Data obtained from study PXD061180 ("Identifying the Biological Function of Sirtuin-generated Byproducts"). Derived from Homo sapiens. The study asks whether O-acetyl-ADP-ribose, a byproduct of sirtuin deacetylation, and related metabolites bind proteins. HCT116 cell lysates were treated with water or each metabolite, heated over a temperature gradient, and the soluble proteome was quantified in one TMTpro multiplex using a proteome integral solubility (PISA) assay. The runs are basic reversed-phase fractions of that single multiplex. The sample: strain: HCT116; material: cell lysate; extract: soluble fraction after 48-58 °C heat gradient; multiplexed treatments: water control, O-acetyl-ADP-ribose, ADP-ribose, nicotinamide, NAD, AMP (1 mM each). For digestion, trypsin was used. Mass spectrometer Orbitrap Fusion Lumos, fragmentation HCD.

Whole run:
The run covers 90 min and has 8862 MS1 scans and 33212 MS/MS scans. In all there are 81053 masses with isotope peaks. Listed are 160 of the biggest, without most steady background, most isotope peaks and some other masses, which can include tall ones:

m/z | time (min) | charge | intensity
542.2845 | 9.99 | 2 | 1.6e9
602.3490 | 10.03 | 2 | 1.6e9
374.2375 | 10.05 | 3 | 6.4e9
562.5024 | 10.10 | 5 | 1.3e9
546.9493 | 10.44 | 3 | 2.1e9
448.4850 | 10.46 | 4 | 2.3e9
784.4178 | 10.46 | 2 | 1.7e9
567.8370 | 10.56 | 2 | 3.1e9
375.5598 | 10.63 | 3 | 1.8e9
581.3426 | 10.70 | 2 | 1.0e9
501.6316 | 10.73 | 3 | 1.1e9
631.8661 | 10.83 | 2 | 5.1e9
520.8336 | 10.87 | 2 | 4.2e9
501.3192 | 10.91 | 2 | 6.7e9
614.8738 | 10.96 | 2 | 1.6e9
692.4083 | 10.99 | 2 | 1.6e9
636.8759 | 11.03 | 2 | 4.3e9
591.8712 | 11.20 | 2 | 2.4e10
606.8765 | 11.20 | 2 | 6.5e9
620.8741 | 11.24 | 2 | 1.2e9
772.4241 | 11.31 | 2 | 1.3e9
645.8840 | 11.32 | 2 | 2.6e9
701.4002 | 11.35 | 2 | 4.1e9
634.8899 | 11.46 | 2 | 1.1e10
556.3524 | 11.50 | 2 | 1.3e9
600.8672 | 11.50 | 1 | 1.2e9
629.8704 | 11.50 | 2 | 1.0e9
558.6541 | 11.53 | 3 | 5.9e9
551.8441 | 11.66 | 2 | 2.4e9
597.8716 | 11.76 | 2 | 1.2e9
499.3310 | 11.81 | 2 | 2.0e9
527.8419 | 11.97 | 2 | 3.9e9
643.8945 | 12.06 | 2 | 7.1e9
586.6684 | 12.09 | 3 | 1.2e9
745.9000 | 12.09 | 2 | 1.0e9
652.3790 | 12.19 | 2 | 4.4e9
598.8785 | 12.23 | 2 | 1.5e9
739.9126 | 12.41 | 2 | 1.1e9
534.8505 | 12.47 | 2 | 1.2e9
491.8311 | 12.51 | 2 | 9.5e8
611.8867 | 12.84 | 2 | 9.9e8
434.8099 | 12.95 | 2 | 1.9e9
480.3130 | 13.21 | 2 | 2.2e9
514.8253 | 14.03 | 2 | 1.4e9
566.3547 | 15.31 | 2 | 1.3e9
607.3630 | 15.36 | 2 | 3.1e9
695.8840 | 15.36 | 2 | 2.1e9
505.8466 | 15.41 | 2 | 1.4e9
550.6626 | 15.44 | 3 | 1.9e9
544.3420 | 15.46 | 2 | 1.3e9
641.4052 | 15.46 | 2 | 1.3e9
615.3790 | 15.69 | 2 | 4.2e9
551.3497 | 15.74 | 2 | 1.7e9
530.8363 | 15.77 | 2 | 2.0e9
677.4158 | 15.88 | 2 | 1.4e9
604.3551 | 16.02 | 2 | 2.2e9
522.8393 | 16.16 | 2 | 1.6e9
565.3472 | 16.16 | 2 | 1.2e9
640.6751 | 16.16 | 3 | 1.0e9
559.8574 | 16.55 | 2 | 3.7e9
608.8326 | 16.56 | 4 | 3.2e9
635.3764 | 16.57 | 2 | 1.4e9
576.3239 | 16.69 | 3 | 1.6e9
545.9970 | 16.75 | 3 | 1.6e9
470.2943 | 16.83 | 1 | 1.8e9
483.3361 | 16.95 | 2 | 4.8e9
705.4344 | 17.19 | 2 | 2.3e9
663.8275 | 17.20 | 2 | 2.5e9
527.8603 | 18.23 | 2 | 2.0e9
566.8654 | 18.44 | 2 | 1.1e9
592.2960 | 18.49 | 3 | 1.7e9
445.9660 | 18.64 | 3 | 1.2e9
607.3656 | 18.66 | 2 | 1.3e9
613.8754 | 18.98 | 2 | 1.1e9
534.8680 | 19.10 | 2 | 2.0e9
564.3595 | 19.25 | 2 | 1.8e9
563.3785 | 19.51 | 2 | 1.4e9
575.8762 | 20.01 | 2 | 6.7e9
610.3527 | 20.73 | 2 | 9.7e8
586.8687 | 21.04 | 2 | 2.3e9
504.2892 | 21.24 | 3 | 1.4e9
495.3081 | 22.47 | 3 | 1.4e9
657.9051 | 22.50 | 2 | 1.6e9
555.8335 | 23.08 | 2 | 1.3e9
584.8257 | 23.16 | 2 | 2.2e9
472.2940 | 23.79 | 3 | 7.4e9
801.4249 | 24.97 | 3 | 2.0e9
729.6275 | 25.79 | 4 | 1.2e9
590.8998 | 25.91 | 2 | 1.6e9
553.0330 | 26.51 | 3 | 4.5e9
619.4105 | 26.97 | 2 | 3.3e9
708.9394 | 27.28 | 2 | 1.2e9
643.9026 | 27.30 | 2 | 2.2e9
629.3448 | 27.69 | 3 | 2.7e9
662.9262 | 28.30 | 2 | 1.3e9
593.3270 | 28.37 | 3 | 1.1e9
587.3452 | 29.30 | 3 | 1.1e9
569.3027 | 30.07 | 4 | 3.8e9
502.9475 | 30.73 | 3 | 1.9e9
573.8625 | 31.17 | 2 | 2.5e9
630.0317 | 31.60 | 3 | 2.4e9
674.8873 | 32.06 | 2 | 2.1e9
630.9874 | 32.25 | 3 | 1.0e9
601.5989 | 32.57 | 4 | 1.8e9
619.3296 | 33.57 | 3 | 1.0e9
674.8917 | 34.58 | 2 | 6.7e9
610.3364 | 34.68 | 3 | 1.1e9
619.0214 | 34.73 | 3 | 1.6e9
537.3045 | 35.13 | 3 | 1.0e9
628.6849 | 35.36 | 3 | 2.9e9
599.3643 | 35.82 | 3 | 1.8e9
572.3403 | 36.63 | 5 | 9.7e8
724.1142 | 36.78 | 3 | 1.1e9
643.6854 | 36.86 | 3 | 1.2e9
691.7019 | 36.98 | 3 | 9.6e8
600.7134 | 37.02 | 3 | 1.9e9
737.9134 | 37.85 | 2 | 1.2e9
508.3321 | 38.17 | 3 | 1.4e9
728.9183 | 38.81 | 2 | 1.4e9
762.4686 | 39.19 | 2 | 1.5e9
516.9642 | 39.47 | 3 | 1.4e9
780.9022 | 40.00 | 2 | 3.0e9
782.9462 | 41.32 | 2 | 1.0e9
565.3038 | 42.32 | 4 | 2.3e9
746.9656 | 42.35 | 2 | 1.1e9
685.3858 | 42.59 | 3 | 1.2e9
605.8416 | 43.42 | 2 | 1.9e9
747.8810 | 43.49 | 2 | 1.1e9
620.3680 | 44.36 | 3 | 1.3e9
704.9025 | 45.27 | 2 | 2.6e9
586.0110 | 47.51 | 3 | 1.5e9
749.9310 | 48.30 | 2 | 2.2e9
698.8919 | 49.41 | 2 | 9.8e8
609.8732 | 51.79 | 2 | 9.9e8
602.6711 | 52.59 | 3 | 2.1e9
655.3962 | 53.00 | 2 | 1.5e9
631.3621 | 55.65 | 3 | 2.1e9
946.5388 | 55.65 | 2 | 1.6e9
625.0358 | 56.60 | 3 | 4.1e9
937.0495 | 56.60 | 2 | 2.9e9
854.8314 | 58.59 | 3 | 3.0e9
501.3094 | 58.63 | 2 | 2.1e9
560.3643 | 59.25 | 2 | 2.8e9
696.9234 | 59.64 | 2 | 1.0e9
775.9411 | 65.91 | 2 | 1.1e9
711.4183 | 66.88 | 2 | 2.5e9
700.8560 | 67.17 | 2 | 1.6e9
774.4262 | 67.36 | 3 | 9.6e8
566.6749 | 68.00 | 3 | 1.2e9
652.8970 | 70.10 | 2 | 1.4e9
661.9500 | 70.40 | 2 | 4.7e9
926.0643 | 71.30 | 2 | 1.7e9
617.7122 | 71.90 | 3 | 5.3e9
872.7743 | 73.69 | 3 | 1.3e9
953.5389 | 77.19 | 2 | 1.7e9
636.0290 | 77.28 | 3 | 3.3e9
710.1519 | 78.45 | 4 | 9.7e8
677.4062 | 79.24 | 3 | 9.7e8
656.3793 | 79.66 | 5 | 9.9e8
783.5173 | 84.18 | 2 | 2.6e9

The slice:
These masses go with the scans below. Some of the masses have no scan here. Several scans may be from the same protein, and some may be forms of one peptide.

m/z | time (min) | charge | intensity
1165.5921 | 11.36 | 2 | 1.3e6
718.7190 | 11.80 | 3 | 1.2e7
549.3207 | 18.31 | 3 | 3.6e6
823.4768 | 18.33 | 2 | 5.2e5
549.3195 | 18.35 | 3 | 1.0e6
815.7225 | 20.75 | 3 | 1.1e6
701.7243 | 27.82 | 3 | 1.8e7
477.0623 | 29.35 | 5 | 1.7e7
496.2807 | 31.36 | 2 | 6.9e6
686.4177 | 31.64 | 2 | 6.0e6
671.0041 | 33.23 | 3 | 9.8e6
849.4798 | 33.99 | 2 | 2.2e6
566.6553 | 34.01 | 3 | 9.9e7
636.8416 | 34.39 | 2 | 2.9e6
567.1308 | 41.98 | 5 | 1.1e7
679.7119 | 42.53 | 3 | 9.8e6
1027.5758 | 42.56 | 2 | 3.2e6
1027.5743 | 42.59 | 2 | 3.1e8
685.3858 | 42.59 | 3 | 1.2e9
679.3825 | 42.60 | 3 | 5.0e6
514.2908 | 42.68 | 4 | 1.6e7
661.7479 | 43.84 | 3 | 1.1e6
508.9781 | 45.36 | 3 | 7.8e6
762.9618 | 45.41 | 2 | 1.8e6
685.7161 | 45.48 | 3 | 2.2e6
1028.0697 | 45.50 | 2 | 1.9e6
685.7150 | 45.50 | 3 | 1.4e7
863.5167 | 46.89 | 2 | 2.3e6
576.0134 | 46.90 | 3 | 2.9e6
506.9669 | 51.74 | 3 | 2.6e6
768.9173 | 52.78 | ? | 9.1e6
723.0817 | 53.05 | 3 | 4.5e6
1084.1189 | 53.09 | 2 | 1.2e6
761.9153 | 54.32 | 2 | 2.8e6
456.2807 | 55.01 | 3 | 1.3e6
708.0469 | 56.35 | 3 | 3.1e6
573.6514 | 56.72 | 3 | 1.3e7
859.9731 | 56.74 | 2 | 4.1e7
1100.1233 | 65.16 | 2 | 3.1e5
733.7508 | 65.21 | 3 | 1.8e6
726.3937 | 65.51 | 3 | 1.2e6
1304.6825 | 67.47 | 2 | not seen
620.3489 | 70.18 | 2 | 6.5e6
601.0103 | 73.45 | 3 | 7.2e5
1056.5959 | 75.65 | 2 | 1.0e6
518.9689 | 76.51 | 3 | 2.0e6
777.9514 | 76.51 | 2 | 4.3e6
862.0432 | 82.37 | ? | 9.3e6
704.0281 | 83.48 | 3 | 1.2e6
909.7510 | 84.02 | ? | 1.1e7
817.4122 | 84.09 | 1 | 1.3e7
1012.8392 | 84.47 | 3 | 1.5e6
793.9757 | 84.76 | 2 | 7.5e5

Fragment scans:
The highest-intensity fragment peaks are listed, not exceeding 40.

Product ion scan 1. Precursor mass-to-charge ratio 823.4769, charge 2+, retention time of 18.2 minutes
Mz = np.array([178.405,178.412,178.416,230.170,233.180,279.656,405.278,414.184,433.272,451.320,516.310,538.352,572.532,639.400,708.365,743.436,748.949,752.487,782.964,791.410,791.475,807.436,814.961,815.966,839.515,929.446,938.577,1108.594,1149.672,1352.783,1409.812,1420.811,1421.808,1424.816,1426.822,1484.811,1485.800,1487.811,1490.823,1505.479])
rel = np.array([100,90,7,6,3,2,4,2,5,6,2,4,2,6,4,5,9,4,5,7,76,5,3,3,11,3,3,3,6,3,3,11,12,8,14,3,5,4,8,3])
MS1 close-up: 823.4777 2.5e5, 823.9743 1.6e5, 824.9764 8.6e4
Best hit: [TMTpro]-QM[Oxidation]QVSLTSK[TMTpro] - 90%
Matched peaks: 405.278 = a1, 433.272 = b1, 451.320 = y1, 516.310 = b2-CH4SO, 538.352 = y2, 639.400 = y3, 708.365 = b3, 743.436 = b4-CH4SO, 752.487 = y4, 791.475 = parent-CH4SO++, 807.436 = b4, 814.961 = parent-NH3++, 839.515 = y5, 938.577 = y6, 1108.594 = b7, 1149.672 = y8-CH4SO

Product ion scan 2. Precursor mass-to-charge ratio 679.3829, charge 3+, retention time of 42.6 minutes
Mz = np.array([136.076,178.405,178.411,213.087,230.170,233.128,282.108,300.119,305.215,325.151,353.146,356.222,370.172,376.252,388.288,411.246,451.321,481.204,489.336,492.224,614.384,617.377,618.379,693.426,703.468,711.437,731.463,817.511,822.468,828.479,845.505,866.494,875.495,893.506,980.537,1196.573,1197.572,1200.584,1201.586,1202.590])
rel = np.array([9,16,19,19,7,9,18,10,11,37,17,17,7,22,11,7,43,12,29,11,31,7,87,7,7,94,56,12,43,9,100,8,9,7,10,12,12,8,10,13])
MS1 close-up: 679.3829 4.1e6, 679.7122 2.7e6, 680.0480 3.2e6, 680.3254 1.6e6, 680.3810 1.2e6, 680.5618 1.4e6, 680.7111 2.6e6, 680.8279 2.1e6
Best hit: [TMTpro]-AIEINPD[Dehydrated]SAQPYK[TMTpro] - 60% or [TMTpro]-AIEINPDS[Dehydrated]AQPYK[TMTpro] - 30%
Same sequence; the site is what is uncertain.
Matched peaks, assuming the first: 136.076 = imm Y, 282.108 = PD[Dehydrated]S internal, 305.215 = whole tag, 353.146 = PD[Dehydrated]SA internal, 356.222 = y3++, 376.252 = b1, 451.321 = y1, 481.204 = PD[Dehydrated]SAQ internal, 489.336 = b2, 614.384 = y2, 618.379 = b3, 693.426 = y3-H2O, 703.468 = a4, 711.437 = y3, 731.463 = b4, 817.511 = a5, 822.468 = y4-NH3, 828.479 = b5-NH3, 845.505 = b5, 893.506 = y5-NH3, 980.537 = y6-NH3

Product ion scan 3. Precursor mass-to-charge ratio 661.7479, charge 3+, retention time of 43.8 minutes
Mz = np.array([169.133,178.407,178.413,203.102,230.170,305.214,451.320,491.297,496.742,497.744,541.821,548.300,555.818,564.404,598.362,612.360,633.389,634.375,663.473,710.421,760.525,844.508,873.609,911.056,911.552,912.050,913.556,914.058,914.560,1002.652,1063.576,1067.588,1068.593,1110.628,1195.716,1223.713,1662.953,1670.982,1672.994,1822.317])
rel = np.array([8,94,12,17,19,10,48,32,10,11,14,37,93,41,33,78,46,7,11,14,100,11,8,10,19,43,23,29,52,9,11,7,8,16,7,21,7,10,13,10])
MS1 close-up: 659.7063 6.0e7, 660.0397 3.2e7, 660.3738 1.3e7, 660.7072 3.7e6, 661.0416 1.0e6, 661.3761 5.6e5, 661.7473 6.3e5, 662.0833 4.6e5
Best hit: [TMTpro]-K[TMTpro]EDEIPVLK[TMTpro] - 99%
Matched peaks: 305.214 = whole tag, 451.320 = y1, 491.297 = b3++, 555.818 = b4++, 564.404 = y2, 612.360 = b5++, 663.473 = y3, 710.421 = b7++, 760.525 = y4, 873.609 = y5, 1002.652 = y6, 1110.628 = b4, 1195.716 = a5, 1223.713 = b5

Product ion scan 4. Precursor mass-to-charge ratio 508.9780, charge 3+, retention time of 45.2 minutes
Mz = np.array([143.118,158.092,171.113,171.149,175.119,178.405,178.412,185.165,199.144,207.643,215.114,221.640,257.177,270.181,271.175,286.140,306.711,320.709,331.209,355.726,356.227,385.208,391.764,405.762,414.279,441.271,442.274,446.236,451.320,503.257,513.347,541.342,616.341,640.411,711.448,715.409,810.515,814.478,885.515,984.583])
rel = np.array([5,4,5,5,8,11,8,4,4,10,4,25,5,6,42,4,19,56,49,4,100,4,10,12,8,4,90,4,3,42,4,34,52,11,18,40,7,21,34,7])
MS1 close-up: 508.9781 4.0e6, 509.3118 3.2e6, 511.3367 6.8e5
Best hit: [TMTpro]-HVVAVVLGDVGR - 99%
Matched peaks: 143.118 = VA-CO internal, 158.092 = y1-NH3, 171.113 = VA internal, 171.149 = VV-CO internal, 175.119 = y1, 199.144 = VV internal, 215.114 = y2-NH3, 221.640 = b1++, 270.181 = VVA internal, 271.175 = b2++, 286.140 = LGD internal, 320.709 = b3++, 331.209 = y3, 356.227 = b4++, 385.208 = VLGD internal, 405.762 = b5++, 414.279 = a1, 442.274 = b1, 446.236 = y4, 503.257 = y5, 513.347 = a2, 541.342 = b2, 616.341 = y6, 640.411 = b3, 711.448 = b4, 715.409 = y7, 810.515 = b5, 814.478 = y8, 885.515 = y9, 984.583 = y10

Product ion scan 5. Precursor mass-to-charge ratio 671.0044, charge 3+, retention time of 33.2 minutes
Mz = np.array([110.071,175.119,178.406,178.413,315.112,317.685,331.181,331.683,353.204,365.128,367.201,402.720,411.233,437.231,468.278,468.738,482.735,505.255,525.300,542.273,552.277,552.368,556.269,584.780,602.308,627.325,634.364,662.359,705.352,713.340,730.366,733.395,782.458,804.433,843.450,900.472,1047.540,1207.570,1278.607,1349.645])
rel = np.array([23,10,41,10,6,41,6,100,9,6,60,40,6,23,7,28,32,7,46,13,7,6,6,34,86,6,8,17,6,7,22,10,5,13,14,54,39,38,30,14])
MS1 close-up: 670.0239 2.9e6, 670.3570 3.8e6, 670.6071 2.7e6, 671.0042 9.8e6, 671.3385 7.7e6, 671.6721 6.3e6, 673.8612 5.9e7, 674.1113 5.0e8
Best hit: [TMTpro]-YGHAAC[Carbamidomethyl]FGLQPGC[Carbamidomethyl]LR - 99%
Matched peaks: 110.071 = imm H, 175.119 = y1, 315.112 = PGC[Carbamidomethyl] internal, 331.683 = b3++, 365.128 = C[Carbamidomethyl]FG internal, 367.201 = b4++, 402.720 = b5++, 468.278 = b1, 482.735 = b6++, 505.255 = y4, 525.300 = b2, 556.269 = b7++, 584.780 = b8++, 602.308 = y5, 634.364 = a3, 662.359 = b3, 705.352 = b10++, 713.340 = y6-NH3, 730.366 = y6, 733.395 = b4, 804.433 = b5, 843.450 = y7, 900.472 = y8, 1047.540 = y9, 1207.570 = y10, 1278.607 = y11, 1349.645 = y12

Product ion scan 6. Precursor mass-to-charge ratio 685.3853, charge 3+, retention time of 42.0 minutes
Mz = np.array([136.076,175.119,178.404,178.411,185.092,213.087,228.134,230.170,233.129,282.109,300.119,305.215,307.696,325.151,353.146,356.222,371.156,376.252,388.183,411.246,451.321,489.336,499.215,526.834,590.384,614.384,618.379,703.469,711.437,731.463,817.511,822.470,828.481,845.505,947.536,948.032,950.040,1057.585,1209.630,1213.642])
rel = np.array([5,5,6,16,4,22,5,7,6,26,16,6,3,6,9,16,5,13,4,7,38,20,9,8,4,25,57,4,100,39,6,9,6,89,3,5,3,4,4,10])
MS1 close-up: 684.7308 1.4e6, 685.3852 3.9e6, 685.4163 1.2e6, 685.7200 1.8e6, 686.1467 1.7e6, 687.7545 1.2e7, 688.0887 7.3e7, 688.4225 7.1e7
Best hit: [TMTpro]-AIEINPDSAQPYK[TMTpro] - 99%
Matched peaks: 136.076 = imm Y, 185.092 = PD-CO internal, 213.087 = PD internal, 228.134 = IN internal, 282.109 = PDS-H2O internal, 300.119 = PDS internal, 305.215 = whole tag, 307.696 = y2++, 356.222 = y3++, 371.156 = PDSA internal, 376.252 = b1, 451.321 = y1, 489.336 = b2, 499.215 = PDSAQ internal, 590.384 = a3, 614.384 = y2, 618.379 = b3, 703.469 = a4, 711.437 = y3, 731.463 = b4, 817.511 = a5, 822.470 = y4-NH3, 828.481 = b5-NH3, 845.505 = b5, 1057.585 = b7

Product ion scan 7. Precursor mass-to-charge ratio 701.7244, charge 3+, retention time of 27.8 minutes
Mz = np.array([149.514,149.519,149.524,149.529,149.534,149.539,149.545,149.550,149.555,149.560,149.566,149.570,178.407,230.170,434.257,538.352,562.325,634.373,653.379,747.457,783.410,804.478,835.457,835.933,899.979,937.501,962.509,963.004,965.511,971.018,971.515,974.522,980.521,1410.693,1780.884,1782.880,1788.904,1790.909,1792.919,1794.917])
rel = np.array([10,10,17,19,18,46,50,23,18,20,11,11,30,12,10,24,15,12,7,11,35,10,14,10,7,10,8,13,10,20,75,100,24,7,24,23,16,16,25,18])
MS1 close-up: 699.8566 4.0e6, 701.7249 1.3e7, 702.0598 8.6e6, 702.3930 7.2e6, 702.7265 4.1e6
Best hit: [TMTpro]-ESLIGYRPTEDSK[TMTpro] - 99%
Matched peaks: 434.257 = b1, 538.352 = y2, 562.325 = b7++, 634.373 = b3, 653.379 = y3, 747.457 = b4, 783.410 = b11++, 804.478 = b5, 835.457 = y12++, 962.509 = y6-H2O, 980.521 = y6

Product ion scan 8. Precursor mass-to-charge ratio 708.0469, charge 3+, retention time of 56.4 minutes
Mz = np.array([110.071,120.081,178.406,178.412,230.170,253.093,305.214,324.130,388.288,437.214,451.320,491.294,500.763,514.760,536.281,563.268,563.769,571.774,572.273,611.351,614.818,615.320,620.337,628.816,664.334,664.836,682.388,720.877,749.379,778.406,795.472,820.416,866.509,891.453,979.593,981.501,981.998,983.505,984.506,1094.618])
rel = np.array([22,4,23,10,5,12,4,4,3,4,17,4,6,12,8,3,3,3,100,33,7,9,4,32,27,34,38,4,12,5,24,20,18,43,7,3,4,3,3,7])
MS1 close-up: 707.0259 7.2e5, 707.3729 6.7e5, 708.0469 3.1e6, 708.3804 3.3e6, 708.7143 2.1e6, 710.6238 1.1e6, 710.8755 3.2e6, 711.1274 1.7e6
Best hit: [TMTpro]-WEEAAHDLALAC[Carbamidomethyl]K[TMTpro] - 99%
Matched peaks: 110.071 = imm H, 253.093 = HD internal, 305.214 = whole tag, 324.130 = AHD internal, 437.214 = AHDL internal, 451.320 = y1, 491.294 = b1, 514.760 = b6++, 563.268 = b7-H2O++, 563.769 = b7-H2O++ 13C, 572.273 = b7++, 611.351 = y2, 620.337 = b2, 628.816 = b8++, 664.334 = b9++, 664.836 = b9++ 13C, 682.388 = y3, 720.877 = b10++, 749.379 = b3, 795.472 = y4, 820.416 = b4, 866.509 = y5, 891.453 = b5, 979.593 = y6, 1094.618 = y7

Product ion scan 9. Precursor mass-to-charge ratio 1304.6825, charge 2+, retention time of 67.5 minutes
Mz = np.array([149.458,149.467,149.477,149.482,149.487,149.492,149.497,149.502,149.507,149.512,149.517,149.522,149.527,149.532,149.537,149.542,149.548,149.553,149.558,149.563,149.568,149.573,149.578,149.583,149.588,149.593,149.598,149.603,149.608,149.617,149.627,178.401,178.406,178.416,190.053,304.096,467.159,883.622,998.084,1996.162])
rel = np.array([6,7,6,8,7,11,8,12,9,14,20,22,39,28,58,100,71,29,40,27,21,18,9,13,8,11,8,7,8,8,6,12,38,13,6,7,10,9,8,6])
Best hit: [Acetyl]-M[Oxidation]NYM[Oxidation]PGTASLIEDIDK[TMTpro]K[TMTpro] - 90%
Matched peaks: 190.053 = b1, 304.096 = b2, 467.159 = b3, 883.622 = y2, 998.084 = y13++

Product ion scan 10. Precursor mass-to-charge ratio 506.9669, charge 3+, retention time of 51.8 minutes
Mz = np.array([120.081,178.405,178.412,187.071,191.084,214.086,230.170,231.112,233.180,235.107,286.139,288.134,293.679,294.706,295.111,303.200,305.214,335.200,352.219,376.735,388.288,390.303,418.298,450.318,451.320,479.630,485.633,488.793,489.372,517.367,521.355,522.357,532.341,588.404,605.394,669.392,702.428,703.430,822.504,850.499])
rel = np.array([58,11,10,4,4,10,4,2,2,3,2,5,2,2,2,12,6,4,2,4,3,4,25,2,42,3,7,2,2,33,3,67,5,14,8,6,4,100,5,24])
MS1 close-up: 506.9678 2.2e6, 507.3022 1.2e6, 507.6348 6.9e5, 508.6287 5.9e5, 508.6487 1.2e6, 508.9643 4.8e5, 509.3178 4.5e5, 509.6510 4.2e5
Best hit: [TMTpro]-LVADFM[Oxidation]AK[TMTpro] - 99%
Matched peaks: 120.081 = imm F, 187.071 = AD internal, 286.139 = VAD internal, 295.111 = FM[Oxidation] internal, 303.200 = y3-CH4SO++, 305.214 = whole tag, 335.200 = y3++, 390.303 = a1, 418.298 = b1, 451.320 = y1, 485.633 = parent-CH4SO+++, 489.372 = a2, 517.367 = b2, 522.357 = y2, 588.404 = b3, 605.394 = y3-CH4SO, 669.392 = y3, 703.430 = b4, 822.504 = a5, 850.499 = b5

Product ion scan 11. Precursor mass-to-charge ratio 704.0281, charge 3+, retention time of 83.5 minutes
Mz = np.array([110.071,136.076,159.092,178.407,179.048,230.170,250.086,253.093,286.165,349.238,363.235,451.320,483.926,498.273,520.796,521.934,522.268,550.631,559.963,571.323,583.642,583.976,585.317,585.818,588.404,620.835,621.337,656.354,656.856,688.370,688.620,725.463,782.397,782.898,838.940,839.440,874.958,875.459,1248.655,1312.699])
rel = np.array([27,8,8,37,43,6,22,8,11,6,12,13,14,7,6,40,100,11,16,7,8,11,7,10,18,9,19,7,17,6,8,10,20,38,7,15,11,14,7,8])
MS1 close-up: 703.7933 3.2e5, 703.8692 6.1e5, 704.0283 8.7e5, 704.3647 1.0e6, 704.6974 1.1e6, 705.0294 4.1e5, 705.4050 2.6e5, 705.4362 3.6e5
Best hit: [TMTpro]-LLGHWEEAAHDLALAC[Carbamidomethyl] - 99%
Matched peaks: 110.071 = imm H, 159.092 = imm W, 179.048 = y1, 250.086 = y2, 363.235 = b4++, 520.796 = b6++, 585.317 = b7++, 588.404 = b3, 620.835 = b8++, 656.354 = b9++, 725.463 = b4, 782.397 = b11++, 782.898 = b11++ 13C, 838.940 = b12++

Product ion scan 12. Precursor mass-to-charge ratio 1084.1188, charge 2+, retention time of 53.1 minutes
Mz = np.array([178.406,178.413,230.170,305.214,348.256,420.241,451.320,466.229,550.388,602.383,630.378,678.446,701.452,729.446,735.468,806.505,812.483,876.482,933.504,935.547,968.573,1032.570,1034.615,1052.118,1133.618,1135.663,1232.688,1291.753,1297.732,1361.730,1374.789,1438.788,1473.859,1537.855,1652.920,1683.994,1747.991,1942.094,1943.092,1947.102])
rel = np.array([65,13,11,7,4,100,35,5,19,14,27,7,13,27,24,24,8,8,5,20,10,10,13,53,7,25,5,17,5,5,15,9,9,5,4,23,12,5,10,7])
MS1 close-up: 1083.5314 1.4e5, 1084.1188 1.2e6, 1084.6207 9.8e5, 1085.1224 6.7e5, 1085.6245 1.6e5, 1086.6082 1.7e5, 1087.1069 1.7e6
Best hit: [TMTpro]-DPIVM[Oxidation]GVTVEAGQVK[TMTpro] - 99%
Matched peaks: 305.214 = whole tag, 420.241 = b1, 451.320 = y1, 550.388 = y2, 602.383 = a3, 630.378 = b3, 678.446 = y3, 701.452 = a4, 729.446 = b4, 735.468 = y4, 806.505 = y5, 812.483 = b5-CH4SO, 876.482 = b5, 933.504 = b6, 935.547 = y6, 968.573 = b7-CH4SO, 1032.570 = b7, 1034.615 = y7, 1052.118 = parent-CH4SO++, 1133.618 = b8, 1135.663 = y8, 1232.688 = b9, 1291.753 = y10, 1297.732 = b10-CH4SO, 1361.730 = b10, 1374.789 = y11-CH4SO, 1438.788 = y11, 1473.859 = y12-CH4SO, 1537.855 = y12, 1652.920 = b14-CH4SO, 1683.994 = y14-CH4SO, 1747.991 = y14

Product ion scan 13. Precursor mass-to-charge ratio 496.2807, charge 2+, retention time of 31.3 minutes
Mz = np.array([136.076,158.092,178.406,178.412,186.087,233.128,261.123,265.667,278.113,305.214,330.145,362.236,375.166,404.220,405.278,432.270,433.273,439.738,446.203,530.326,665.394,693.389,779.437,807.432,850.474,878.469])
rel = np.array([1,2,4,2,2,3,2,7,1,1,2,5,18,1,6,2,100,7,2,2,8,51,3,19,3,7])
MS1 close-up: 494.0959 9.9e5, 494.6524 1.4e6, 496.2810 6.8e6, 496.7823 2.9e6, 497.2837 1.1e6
Best hit: unassigned

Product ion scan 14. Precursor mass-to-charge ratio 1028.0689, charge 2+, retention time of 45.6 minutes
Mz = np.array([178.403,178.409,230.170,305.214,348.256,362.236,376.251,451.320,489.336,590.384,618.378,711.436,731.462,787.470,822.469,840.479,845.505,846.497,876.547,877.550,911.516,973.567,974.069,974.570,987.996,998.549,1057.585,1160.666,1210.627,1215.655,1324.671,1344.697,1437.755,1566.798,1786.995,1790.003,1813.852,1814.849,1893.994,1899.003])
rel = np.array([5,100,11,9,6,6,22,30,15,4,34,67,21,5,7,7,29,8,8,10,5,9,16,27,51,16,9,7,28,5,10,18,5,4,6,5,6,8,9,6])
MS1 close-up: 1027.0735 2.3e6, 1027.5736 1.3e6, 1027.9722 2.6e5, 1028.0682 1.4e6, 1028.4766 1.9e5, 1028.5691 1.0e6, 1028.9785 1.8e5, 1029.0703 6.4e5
Against scan 6, the neutral mass is about 0.99 Da heavier. Shared peaks include that scan's b1, b2, b3, b4, b5, b7, y1 and y3.
Best hit: [TMTpro]-AIEINPDSAQ[Deamidated]PYK[TMTpro] - 99%
Matched peaks: 305.214 = whole tag, 348.256 = a1, 376.251 = b1, 451.320 = y1, 489.336 = b2, 590.384 = a3, 618.378 = b3, 711.436 = y3, 731.462 = b4, 822.469 = y4-H2O, 840.479 = y4, 845.505 = b5, 911.516 = y5, 998.549 = y6, 1057.585 = b7, 1210.627 = y8, 1215.655 = b9, 1324.671 = y9, 1344.697 = b10, 1437.755 = y10, 1566.798 = y11

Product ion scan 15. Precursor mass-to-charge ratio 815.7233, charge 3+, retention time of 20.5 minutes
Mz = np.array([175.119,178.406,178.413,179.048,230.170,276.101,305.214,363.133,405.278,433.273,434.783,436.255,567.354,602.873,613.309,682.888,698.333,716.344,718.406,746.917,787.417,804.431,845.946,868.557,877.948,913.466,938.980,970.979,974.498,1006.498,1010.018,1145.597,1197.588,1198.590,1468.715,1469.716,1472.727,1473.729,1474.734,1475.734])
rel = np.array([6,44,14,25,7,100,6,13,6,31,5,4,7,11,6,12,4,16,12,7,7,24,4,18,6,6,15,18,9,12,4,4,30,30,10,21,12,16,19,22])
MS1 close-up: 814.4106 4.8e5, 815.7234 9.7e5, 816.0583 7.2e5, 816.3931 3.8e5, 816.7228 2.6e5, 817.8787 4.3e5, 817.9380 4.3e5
Best hit: [TMTpro]-MK[TMTpro]PPAAC[Carbamidomethyl]AGDM[Oxidation]ADAASPC[Carbamidomethyl] - 99%
Matched peaks: 179.048 = y1, 276.101 = y2, 305.214 = whole tag, 363.133 = y3, 434.783 = b2++, 436.255 = b1, 567.354 = b5++, 602.873 = b6++, 682.888 = b7++, 718.406 = b8++, 746.917 = b9++, 804.431 = b10++, 868.557 = b2, 877.948 = b11++, 913.466 = b12++, 970.979 = b13++, 1006.498 = b14++

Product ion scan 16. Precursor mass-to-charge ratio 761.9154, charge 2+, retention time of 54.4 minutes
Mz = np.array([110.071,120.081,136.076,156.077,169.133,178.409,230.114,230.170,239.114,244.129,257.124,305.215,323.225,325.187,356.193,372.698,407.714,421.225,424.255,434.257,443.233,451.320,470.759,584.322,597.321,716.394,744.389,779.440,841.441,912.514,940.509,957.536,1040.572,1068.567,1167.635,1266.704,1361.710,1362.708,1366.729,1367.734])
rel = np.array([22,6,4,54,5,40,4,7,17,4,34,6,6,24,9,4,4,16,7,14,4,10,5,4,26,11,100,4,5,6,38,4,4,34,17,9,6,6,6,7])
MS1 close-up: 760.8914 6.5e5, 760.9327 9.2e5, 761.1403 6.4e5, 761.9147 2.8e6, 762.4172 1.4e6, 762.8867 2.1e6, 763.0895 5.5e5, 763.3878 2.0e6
Best hit: [TMTpro]-EYFPVQVVTH - 99%
Matched peaks: 110.071 = imm H, 120.081 = imm F, 136.076 = imm Y, 156.077 = y1, 239.114 = y2-H2O, 257.124 = y2, 305.215 = whole tag, 325.187 = PVQ internal, 356.193 = y3, 424.255 = PVQV internal, 434.257 = b1, 597.321 = b2, 716.394 = a3, 744.389 = b3, 779.440 = y7, 841.441 = b4, 912.514 = a5, 940.509 = b5, 1040.572 = a6, 1068.567 = b6, 1167.635 = b7, 1266.704 = b8

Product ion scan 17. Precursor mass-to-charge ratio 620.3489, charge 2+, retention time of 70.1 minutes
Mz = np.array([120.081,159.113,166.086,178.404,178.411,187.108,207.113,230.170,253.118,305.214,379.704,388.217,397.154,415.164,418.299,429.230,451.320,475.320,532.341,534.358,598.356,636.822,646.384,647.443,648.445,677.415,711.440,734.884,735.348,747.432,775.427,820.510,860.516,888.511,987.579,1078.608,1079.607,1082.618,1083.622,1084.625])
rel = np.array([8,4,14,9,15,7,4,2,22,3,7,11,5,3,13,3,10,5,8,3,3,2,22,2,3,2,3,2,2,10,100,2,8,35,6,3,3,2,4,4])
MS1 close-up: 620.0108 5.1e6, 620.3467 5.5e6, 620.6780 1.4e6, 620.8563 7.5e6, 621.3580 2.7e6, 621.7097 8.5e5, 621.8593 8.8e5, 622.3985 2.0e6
Best hit: [TMTpro]-LGGNEIVSF - 99%
Matched peaks: 120.081 = imm F, 159.113 = VS-CO internal, 166.086 = y1, 187.108 = VS internal, 253.118 = y2, 305.214 = whole tag, 418.299 = b1, 475.320 = b2, 532.341 = b3, 646.384 = b4, 747.432 = a5, 775.427 = b5, 860.516 = a6, 888.511 = b6, 987.579 = b7

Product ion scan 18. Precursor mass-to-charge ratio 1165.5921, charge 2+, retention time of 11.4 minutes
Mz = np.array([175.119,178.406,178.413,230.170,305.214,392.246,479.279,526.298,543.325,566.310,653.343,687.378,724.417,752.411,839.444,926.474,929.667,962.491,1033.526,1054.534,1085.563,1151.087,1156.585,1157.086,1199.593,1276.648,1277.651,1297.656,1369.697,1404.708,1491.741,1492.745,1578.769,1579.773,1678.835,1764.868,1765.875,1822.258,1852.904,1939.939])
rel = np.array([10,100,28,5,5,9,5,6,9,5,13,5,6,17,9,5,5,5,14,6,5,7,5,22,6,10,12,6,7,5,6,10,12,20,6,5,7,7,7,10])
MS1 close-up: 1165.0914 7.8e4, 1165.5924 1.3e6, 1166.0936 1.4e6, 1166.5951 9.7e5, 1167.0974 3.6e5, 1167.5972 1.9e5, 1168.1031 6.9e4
Best hit: [TMTpro]-SSSSVSSQGSVASSTGSPASIR - 99%
Matched peaks: 175.119 = y1, 305.214 = whole tag, 392.246 = b1, 479.279 = b2, 526.298 = y5-NH3, 543.325 = y5, 566.310 = b3, 653.343 = b4, 687.378 = y7, 724.417 = a5, 752.411 = b5, 839.444 = b6, 926.474 = b7, 962.491 = y10, 1033.526 = y11, 1054.534 = b8, 1156.585 = parent-H2O++, 1157.086 = parent-NH3++, 1276.648 = y14, 1277.651 = y14 13C, 1297.656 = b11, 1404.708 = y15, 1491.741 = y16, 1492.745 = y16 13C, 1578.769 = y17, 1579.773 = y17 13C, 1764.868 = y19, 1765.875 = y19 13C

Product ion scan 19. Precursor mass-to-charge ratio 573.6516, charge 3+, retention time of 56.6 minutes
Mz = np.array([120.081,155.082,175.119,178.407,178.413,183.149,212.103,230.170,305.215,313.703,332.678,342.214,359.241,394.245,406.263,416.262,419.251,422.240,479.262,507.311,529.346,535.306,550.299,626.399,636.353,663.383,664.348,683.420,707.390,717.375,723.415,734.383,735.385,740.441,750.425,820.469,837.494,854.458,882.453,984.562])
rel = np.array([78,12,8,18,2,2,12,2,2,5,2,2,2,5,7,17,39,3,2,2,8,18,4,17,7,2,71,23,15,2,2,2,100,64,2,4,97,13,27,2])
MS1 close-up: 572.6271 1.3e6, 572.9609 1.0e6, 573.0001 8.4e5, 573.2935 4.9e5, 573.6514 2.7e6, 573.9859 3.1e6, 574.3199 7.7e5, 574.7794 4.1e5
Best hit: [TMTpro]-TEEAFPGGPLGALR - 99%
Matched peaks: 120.081 = imm F, 155.082 = PG internal, 175.119 = y1, 212.103 = PGG internal, 305.215 = whole tag, 313.703 = y6++, 342.214 = y7++, 359.241 = y3, 406.263 = b1, 416.262 = y4, 419.251 = y9++, 422.240 = PGGPL internal, 479.262 = PGGPLG internal, 507.311 = a2, 529.346 = y5, 535.306 = b2, 626.399 = y6, 636.353 = a3, 664.348 = b3, 683.420 = y7, 707.390 = a4, 717.375 = b4-H2O, 723.415 = y8-NH3, 735.385 = b4, 740.441 = y8, 820.469 = y9-NH3, 837.494 = y9, 854.458 = a5, 882.453 = b5, 984.562 = y10

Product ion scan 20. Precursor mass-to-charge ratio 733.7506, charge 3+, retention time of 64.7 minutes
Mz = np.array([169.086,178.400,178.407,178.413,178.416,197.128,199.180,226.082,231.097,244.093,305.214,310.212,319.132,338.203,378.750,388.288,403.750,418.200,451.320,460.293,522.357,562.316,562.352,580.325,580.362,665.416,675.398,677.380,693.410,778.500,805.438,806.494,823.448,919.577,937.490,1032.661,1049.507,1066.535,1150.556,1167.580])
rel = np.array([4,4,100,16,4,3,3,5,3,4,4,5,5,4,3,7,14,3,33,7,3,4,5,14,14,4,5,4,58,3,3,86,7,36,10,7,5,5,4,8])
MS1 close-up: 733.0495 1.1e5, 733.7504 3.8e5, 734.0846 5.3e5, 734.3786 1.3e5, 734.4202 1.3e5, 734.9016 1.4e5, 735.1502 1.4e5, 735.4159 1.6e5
Best hit: [TMTpro]-TSSLLILTENENEK[TMTpro] - 99%
Matched peaks: 226.082 = EN-H2O internal, 231.097 = TE internal, 244.093 = EN internal, 305.214 = whole tag, 451.320 = y1, 562.316 = b3-H2O, 562.352 = y2-H2O, 580.325 = b3, 580.362 = y2, 665.416 = a4, 675.398 = b4-H2O, 677.380 = y3-NH3, 693.410 = b4, 778.500 = a5, 805.438 = y4-H2O, 806.494 = b5, 823.448 = y4, 919.577 = b6, 937.490 = y5, 1032.661 = b7, 1049.507 = y6-NH3, 1066.535 = y6, 1150.556 = y7-NH3, 1167.580 = y7

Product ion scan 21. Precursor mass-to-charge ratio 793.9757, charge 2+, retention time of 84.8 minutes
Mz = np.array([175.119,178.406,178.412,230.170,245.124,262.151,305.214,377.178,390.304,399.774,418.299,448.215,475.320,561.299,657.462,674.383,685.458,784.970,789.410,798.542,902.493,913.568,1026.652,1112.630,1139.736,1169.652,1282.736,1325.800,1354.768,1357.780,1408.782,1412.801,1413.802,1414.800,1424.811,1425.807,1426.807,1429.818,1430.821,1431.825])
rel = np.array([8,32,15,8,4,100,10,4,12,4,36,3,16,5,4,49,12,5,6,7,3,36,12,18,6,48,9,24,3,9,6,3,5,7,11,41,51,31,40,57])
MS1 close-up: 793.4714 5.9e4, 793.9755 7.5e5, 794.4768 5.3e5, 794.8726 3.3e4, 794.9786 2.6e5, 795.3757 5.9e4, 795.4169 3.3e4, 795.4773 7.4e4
Best hit: [TMTpro]-LGPLLDILADSR - 99%
Matched peaks: 175.119 = y1, 245.124 = y2-NH3, 262.151 = y2, 305.214 = whole tag, 377.178 = y3, 390.304 = a1, 418.299 = b1, 448.215 = y4, 475.320 = b2, 561.299 = y5, 657.462 = a4, 674.383 = y6, 685.458 = b4, 784.970 = parent-H2O++, 789.410 = y7, 798.542 = b5, 902.493 = y8, 913.568 = b6, 1026.652 = b7, 1112.630 = y10, 1139.736 = b8, 1169.652 = y11, 1325.800 = b10

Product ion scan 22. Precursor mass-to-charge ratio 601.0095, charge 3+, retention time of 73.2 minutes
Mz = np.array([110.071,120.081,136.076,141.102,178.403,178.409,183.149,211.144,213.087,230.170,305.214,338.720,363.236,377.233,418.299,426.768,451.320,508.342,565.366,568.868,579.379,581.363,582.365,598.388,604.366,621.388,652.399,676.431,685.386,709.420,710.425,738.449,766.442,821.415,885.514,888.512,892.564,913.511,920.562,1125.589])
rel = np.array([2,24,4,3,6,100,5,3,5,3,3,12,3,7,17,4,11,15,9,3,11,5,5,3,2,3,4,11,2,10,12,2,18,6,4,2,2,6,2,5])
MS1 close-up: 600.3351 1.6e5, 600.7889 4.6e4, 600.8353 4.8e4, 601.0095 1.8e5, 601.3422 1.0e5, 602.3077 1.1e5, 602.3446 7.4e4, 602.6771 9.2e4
Best hit: [TMTpro]-LFSNFPDPAGK[TMTpro] - 99%
Matched peaks: 120.081 = imm F, 213.087 = PD internal, 305.214 = whole tag, 338.720 = y4++, 418.299 = b1, 451.320 = y1, 508.342 = y2, 565.366 = b2, 579.379 = y3, 652.399 = b3, 676.431 = y4, 738.449 = a4, 766.442 = b4, 885.514 = a5, 888.512 = y6, 913.511 = b5, 1125.589 = b7

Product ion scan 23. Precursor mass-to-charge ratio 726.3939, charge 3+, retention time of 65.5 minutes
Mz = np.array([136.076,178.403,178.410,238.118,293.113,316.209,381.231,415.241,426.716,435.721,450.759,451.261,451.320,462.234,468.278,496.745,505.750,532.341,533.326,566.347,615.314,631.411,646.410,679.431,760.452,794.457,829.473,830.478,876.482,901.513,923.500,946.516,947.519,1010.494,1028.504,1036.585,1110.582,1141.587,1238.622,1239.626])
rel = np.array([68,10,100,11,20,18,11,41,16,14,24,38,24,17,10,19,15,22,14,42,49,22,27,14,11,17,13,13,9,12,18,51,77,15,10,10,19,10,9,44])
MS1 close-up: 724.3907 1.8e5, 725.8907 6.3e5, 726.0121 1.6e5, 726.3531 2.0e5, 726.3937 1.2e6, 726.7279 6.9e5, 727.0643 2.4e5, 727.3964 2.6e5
Best hit: [TMTpro]-YM[Oxidation]PGTASLIEDIDK[TMTpro] - 99%
Matched peaks: 136.076 = imm Y, 451.320 = y1, 468.278 = b1, 566.347 = y2, 615.314 = b2, 679.431 = y3, 794.457 = y4, 923.500 = y5, 1010.494 = b7-H2O, 1028.504 = b7, 1036.585 = y6, 1141.587 = b8

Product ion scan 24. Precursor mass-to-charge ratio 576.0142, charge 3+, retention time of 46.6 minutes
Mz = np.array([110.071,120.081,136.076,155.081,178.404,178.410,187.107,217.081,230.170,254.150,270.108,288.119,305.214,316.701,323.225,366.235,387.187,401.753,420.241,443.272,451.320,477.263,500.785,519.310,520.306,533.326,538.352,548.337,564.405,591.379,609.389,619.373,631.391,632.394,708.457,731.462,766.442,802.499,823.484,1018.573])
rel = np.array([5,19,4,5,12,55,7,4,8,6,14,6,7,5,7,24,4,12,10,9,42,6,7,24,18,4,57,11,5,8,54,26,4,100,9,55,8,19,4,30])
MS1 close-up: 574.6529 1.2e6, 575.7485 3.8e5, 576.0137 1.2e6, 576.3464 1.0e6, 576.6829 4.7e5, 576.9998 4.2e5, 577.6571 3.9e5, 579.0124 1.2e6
Best hit: [TMTpro]-DVLVATDVASK[TMTpro] - 99%
Matched peaks: 217.081 = TD internal, 270.108 = ATD-H2O internal, 288.119 = ATD internal, 305.214 = whole tag, 387.187 = VATD internal, 420.241 = b1, 451.320 = y1, 519.310 = b2, 538.352 = y2, 591.379 = y3-H2O, 609.389 = y3, 632.394 = b3, 708.457 = y4, 731.462 = b4, 802.499 = b5, 823.484 = y5, 1018.573 = b7

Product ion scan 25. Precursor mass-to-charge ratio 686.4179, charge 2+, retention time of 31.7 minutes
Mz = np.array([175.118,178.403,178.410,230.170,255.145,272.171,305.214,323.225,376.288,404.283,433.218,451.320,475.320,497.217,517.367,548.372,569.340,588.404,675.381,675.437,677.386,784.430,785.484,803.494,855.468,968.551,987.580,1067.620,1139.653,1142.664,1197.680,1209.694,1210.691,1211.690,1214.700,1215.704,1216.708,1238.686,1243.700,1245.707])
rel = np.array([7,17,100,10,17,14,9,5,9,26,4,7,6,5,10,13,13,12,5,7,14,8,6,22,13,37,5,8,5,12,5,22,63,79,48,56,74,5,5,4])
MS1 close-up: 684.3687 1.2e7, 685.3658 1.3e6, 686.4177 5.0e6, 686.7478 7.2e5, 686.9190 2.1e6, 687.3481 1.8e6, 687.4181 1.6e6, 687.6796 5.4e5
Best hit: [TMTpro]-VLASQPSIPR - 99%
Matched peaks: 175.118 = y1, 255.145 = y2-NH3, 272.171 = y2, 305.214 = whole tag, 376.288 = a1, 404.283 = b1, 517.367 = b2, 569.340 = y5, 588.404 = b3, 675.437 = b4, 784.430 = y7, 785.484 = b5-H2O, 803.494 = b5, 855.468 = y8, 968.551 = y9, 987.580 = b7

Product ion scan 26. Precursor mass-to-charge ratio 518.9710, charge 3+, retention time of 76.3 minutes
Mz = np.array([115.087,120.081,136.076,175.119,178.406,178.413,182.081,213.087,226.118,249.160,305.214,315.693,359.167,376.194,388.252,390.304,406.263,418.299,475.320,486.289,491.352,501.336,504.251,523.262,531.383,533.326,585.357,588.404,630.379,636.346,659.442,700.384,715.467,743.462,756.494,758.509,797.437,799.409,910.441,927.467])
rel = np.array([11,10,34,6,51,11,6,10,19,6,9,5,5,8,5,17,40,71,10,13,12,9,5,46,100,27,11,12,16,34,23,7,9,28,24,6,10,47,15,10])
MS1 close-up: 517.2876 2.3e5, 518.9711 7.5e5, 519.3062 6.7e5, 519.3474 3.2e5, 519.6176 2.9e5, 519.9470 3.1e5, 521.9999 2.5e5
Best hit: [TMTpro]-ILPQYIFNSR - 99%
Matched peaks: 120.081 = imm F, 136.076 = imm Y, 175.119 = y1, 226.118 = PQ internal, 305.214 = whole tag, 359.167 = y3-NH3, 376.194 = y3, 390.304 = a1, 418.299 = b1, 504.251 = y8-NH3++, 523.262 = y4, 531.383 = b2, 636.346 = y5, 756.494 = b4, 799.409 = y6, 910.441 = y7-NH3, 927.467 = y7

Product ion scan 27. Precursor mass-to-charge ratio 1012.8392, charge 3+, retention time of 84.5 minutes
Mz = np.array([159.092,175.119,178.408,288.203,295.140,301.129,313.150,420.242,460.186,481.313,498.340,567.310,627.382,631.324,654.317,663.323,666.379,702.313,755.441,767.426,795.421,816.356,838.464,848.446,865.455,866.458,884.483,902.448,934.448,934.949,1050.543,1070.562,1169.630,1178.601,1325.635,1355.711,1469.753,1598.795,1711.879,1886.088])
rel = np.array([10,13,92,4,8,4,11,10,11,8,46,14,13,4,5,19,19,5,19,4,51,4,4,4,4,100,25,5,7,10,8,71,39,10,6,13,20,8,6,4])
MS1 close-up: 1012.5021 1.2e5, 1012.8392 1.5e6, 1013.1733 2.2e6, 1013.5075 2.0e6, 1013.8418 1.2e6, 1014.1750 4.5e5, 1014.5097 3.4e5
Best hit: [TMTpro]-DFVEAPSQM[Oxidation]LENWVWEQEPLLR - 99%
Matched peaks: 159.092 = imm W, 175.119 = y1, 288.203 = y2, 295.140 = PSQ-H2O internal, 301.129 = NW internal, 313.150 = PSQ internal, 420.242 = b1, 460.186 = PSQM[Oxidation] internal, 481.313 = y4-NH3, 498.340 = y4, 567.310 = b2, 627.382 = y5, 666.379 = b3, 702.313 = PSQM[Oxidation]LE internal, 755.441 = y6, 767.426 = a4, 795.421 = b4, 838.464 = a5, 848.446 = b5-H2O, 866.458 = b5, 884.483 = y7, 1050.543 = b7, 1070.562 = y8, 1169.630 = y9, 1178.601 = b8, 1325.635 = b9, 1355.711 = y10, 1469.753 = y11, 1598.795 = y12, 1711.879 = y13

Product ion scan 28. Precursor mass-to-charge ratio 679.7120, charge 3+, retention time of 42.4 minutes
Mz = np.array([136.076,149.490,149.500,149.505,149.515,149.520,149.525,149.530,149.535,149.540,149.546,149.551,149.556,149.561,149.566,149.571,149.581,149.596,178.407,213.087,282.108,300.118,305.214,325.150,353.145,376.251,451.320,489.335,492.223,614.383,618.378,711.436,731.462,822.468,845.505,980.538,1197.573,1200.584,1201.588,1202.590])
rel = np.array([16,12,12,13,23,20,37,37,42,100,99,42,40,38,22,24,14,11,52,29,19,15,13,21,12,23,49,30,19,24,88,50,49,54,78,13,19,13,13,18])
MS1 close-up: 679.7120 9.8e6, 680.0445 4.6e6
Relative to scan 6, the neutral mass is about 17.02 Da lighter. The peaks in common include that scan's b1, b2, b3, b4, b5, y1, y2 and y3.
Best hit: [TMTpro]-AIEINPDSAQ[Ammonia-loss]PYK[TMTpro] - 70%
Matched peaks: 136.076 = imm Y, 282.108 = PDS-H2O internal, 300.118 = PDS internal, 305.214 = whole tag, 376.251 = b1, 451.320 = y1, 489.335 = b2, 614.383 = y2, 618.378 = b3, 711.436 = y3, 731.462 = b4, 822.468 = y4, 845.505 = b5, 980.538 = y6

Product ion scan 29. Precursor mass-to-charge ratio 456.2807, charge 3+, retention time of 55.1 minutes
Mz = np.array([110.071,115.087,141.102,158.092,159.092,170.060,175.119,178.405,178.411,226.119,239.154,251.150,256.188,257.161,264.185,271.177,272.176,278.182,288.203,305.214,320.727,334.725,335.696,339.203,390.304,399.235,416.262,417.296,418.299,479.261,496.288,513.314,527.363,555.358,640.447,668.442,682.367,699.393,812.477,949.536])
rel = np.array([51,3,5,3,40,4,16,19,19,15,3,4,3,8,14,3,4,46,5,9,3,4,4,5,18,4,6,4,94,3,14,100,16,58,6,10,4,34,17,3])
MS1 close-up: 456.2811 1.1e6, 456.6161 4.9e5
Best hit: [TMTpro]-LHLWPQLR - 99%
Matched peaks: 110.071 = imm H, 158.092 = y1-NH3, 159.092 = imm W, 175.119 = y1, 226.119 = PQ internal, 251.150 = HL internal, 257.161 = y4++, 271.177 = y2-NH3, 278.182 = b2++, 288.203 = y2, 305.214 = whole tag, 334.725 = b3++, 339.203 = PQL internal, 390.304 = a1, 399.235 = y3-NH3, 416.262 = y3, 418.299 = b1, 496.288 = y4-NH3, 513.314 = y4, 527.363 = a2, 555.358 = b2, 640.447 = a3, 668.442 = b3, 682.367 = y5-NH3, 699.393 = y5, 812.477 = y6, 949.536 = y7

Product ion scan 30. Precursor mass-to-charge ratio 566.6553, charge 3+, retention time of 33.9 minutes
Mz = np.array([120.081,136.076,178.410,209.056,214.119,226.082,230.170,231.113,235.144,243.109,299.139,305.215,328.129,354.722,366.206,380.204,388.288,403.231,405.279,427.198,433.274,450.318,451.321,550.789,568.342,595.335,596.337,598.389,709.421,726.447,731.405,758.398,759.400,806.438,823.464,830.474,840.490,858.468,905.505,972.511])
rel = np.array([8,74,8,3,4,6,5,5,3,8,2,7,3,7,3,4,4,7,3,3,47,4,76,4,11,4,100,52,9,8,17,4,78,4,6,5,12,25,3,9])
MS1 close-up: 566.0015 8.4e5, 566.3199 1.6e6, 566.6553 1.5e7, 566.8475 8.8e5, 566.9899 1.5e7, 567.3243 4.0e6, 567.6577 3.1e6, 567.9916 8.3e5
Best hit: [TMTpro]-QYYVNQFK[TMTpro] - 99%
Matched peaks: 120.081 = imm F, 136.076 = imm Y, 214.119 = VN internal, 243.109 = NQ internal, 305.215 = whole tag, 405.279 = a1, 433.274 = b1, 451.321 = y1, 568.342 = a2, 596.337 = b2, 598.389 = y2, 709.421 = y3-NH3, 726.447 = y3, 731.405 = a3, 759.400 = b3, 823.464 = y4-NH3, 830.474 = a4, 840.490 = y4, 858.468 = b4, 972.511 = b5

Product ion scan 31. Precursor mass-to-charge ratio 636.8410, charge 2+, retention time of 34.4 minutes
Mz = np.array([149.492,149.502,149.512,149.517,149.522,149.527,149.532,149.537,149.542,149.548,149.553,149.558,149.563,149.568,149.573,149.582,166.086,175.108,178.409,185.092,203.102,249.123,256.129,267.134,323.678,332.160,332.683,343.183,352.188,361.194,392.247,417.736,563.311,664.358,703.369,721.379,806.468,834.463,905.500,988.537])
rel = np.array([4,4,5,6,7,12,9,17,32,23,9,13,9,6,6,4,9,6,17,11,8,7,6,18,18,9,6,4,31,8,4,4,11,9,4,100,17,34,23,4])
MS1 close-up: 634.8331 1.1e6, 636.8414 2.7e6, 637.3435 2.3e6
Best hit: [TMTpro]-SGNTGIATTF - 99%
Matched peaks: 166.086 = y1, 175.108 = TT-CO internal, 185.092 = TT-H2O internal, 203.102 = TT internal, 249.123 = y2-H2O, 267.134 = y2, 392.247 = b1, 563.311 = b3, 664.358 = b4, 703.369 = b5-H2O, 721.379 = b5, 806.468 = a6, 834.463 = b6, 905.500 = b7, 988.537 = b8-H2O

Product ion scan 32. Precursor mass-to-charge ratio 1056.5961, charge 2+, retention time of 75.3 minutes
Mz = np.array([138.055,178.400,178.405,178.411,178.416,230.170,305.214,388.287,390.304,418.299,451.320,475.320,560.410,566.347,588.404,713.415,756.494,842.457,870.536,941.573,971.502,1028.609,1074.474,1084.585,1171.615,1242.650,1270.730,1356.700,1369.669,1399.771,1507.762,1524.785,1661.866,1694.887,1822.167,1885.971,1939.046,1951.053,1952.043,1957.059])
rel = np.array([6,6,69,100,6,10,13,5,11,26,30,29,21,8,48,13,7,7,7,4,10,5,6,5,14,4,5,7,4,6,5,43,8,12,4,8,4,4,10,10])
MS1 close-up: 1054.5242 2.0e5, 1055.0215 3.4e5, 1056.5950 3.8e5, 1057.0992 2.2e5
Best hit: [TMTpro]-IGLPANASLEEFDK[TMTpro] - 99%
Matched peaks: 305.214 = whole tag, 390.304 = a1, 418.299 = b1, 451.320 = y1, 475.320 = b2, 560.410 = a3, 566.347 = y2, 588.404 = b3, 713.415 = y3, 756.494 = b5, 842.457 = y4, 870.536 = b6, 941.573 = b7, 971.502 = y5, 1028.609 = b8, 1084.585 = y6, 1171.615 = y7, 1242.650 = y8, 1270.730 = b10, 1356.700 = y9, 1399.771 = b11, 1507.762 = y11-NH3, 1524.785 = y11, 1661.866 = b13, 1694.887 = y13

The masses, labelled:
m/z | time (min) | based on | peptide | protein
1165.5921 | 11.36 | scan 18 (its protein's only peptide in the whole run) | [TMTpro]-SSSSVSSQGSVASSTGSPASIR | FAM83D (rests on one peptide)
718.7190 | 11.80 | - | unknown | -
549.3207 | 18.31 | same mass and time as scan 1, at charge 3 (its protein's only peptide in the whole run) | [TMTpro]-QM[Oxidation]QVSLTSK[TMTpro] | F2RL1 (rests on one peptide)
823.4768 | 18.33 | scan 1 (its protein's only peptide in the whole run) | [TMTpro]-QM[Oxidation]QVSLTSK[TMTpro] | F2RL1 (rests on one peptide)
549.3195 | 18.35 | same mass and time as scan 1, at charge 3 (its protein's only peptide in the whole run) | [TMTpro]-QM[Oxidation]QVSLTSK[TMTpro] | F2RL1 (rests on one peptide)
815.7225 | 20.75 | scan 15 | [TMTpro]-MK[TMTpro]PPAAC[Carbamidomethyl]AGDM[Oxidation]ADAASPC[Carbamidomethyl] | THOP1
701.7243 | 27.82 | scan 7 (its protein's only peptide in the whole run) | [TMTpro]-ESLIGYRPTEDSK[TMTpro] | IFNGR1 (rests on one peptide)
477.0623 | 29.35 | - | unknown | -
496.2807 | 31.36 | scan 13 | unknown | -
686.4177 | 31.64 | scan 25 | [TMTpro]-VLASQPSIPR | REPS1
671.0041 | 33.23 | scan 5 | [TMTpro]-YGHAAC[Carbamidomethyl]FGLQPGC[Carbamidomethyl]LR | THOP1
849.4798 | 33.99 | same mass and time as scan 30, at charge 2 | [TMTpro]-QYYVNQFK[TMTpro] | REPS1
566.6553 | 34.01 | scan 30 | [TMTpro]-QYYVNQFK[TMTpro] | REPS1
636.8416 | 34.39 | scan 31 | [TMTpro]-SGNTGIATTF | DDX41
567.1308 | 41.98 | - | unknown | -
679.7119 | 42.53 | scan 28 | [TMTpro]-AIEINPDSAQ[Ammonia-loss]PYK[TMTpro] (uncertain) | ST13 (or a close relative), if the peptide is right
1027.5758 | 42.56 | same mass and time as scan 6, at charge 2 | [TMTpro]-AIEINPDSAQPYK[TMTpro] | ST13 (or a close relative)
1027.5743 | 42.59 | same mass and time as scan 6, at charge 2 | [TMTpro]-AIEINPDSAQPYK[TMTpro] | ST13 (or a close relative)
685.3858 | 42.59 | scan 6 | [TMTpro]-AIEINPDSAQPYK[TMTpro] | ST13 (or a close relative)
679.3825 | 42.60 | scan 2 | [TMTpro]-AIEINPD[Dehydrated]SAQPYK[TMTpro] (site uncertain) | ST13 (or a close relative)
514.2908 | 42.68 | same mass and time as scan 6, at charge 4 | [TMTpro]-AIEINPDSAQPYK[TMTpro] | ST13 (or a close relative)
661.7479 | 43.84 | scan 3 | [TMTpro]-K[TMTpro]EDEIPVLK[TMTpro] | EIF5B
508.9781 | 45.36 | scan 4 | [TMTpro]-HVVAVVLGDVGR | ALG1
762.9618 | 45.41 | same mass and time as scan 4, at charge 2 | [TMTpro]-HVVAVVLGDVGR | ALG1
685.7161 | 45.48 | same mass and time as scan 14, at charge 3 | [TMTpro]-AIEINPDSAQ[Deamidated]PYK[TMTpro] | ST13 (or a close relative)
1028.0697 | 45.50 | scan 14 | [TMTpro]-AIEINPDSAQ[Deamidated]PYK[TMTpro] | ST13 (or a close relative)
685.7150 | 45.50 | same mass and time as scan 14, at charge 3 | [TMTpro]-AIEINPDSAQ[Deamidated]PYK[TMTpro] | ST13 (or a close relative)
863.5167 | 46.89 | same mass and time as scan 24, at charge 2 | [TMTpro]-DVLVATDVASK[TMTpro] | DDX41
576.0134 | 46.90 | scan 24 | [TMTpro]-DVLVATDVASK[TMTpro] | DDX41
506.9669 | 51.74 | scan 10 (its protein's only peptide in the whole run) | [TMTpro]-LVADFM[Oxidation]AK[TMTpro] | ADH1A (or a close relative) (rests on one peptide)
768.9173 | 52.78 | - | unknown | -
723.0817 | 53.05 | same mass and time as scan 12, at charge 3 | [TMTpro]-DPIVM[Oxidation]GVTVEAGQVK[TMTpro] | EIF5B
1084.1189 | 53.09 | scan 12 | [TMTpro]-DPIVM[Oxidation]GVTVEAGQVK[TMTpro] | EIF5B
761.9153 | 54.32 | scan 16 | [TMTpro]-EYFPVQVVTH | THOP1
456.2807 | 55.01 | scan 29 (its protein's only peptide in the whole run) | [TMTpro]-LHLWPQLR | SLC27A3 (rests on one peptide)
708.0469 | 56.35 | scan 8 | [TMTpro]-WEEAAHDLALAC[Carbamidomethyl]K[TMTpro] | ST13 (or a close relative)
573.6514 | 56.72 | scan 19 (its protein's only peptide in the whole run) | [TMTpro]-TEEAFPGGPLGALR | ELP5 (rests on one peptide)
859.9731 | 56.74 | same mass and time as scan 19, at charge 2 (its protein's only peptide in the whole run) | [TMTpro]-TEEAFPGGPLGALR | ELP5 (rests on one peptide)
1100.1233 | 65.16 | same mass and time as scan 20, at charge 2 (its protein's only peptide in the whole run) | [TMTpro]-TSSLLILTENENEK[TMTpro] | CDC42BPB (rests on one peptide)
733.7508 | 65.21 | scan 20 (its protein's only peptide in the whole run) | [TMTpro]-TSSLLILTENENEK[TMTpro] | CDC42BPB (rests on one peptide)
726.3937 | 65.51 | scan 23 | [TMTpro]-YM[Oxidation]PGTASLIEDIDK[TMTpro] | LSM1
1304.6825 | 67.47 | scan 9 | [Acetyl]-M[Oxidation]NYM[Oxidation]PGTASLIEDIDK[TMTpro]K[TMTpro] | LSM1
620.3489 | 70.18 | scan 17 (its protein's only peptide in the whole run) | [TMTpro]-LGGNEIVSF | DPM1 (rests on one peptide)
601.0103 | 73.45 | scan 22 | [TMTpro]-LFSNFPDPAGK[TMTpro] | ALG1
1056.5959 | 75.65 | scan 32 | [TMTpro]-IGLPANASLEEFDK[TMTpro] | TRNT1
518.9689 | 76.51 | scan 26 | [TMTpro]-ILPQYIFNSR | EIF5B
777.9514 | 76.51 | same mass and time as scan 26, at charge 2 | [TMTpro]-ILPQYIFNSR | EIF5B
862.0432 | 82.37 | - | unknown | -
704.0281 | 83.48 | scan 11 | [TMTpro]-LLGHWEEAAHDLALAC[Carbamidomethyl] | ST13 (or a close relative)
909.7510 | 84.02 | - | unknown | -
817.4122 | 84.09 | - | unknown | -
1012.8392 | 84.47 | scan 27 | [TMTpro]-DFVEAPSQM[Oxidation]LENWVWEQEPLLR | THOP1
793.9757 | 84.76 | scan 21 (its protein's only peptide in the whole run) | [TMTpro]-LGPLLDILADSR | MOGS (rests on one peptide)

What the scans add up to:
- Scans 2, 6, 8, 11 and 14: 3 peptides of Hsc70-interacting protein (ST13, P50502). These scans cover residues 174-186 and 194-210 of its 369 residues. Each could also come from a close relative. Scan 28 may belong here too.
- Scans 3, 12 and 26: 3 peptides of Eukaryotic translation initiation factor 5B (EIF5B, O60841). These scans cover residues 952-960 and 1096-1120 of its 1220 residues.
- Scans 4 and 22: 2 peptides of Chitobiosyldiphosphodolichol beta-mannosyltransferase (ALG1, Q9BT22). These scans cover residues 34-45 and 423-433 of its 464 residues.
- Scans 5, 15, 16 and 27: 4 peptides of Thimet oligopeptidase (THOP1, P52888). These scans cover residues 1-18, 358-367, 422-436 and 499-520 of its 689 residues.
- Scans 9 and 23: 2 peptides of U6 snRNA-associated Sm-like protein LSm1 (LSM1, O15116). These scans cover residues 1-17 of its 133 residues.
- Scans 24 and 31: 2 peptides of Probable ATP-dependent RNA helicase DDX41 (DDX41, Q9UJV9). These scans cover residues 484-494 and 526-535 of its 622 residues.
- Scans 25 and 30: 2 peptides of RalBP1-associated Eps domain-containing protein 1 (REPS1, Q96D71). These scans cover residues 287-294 and 730-739 of its 796 residues.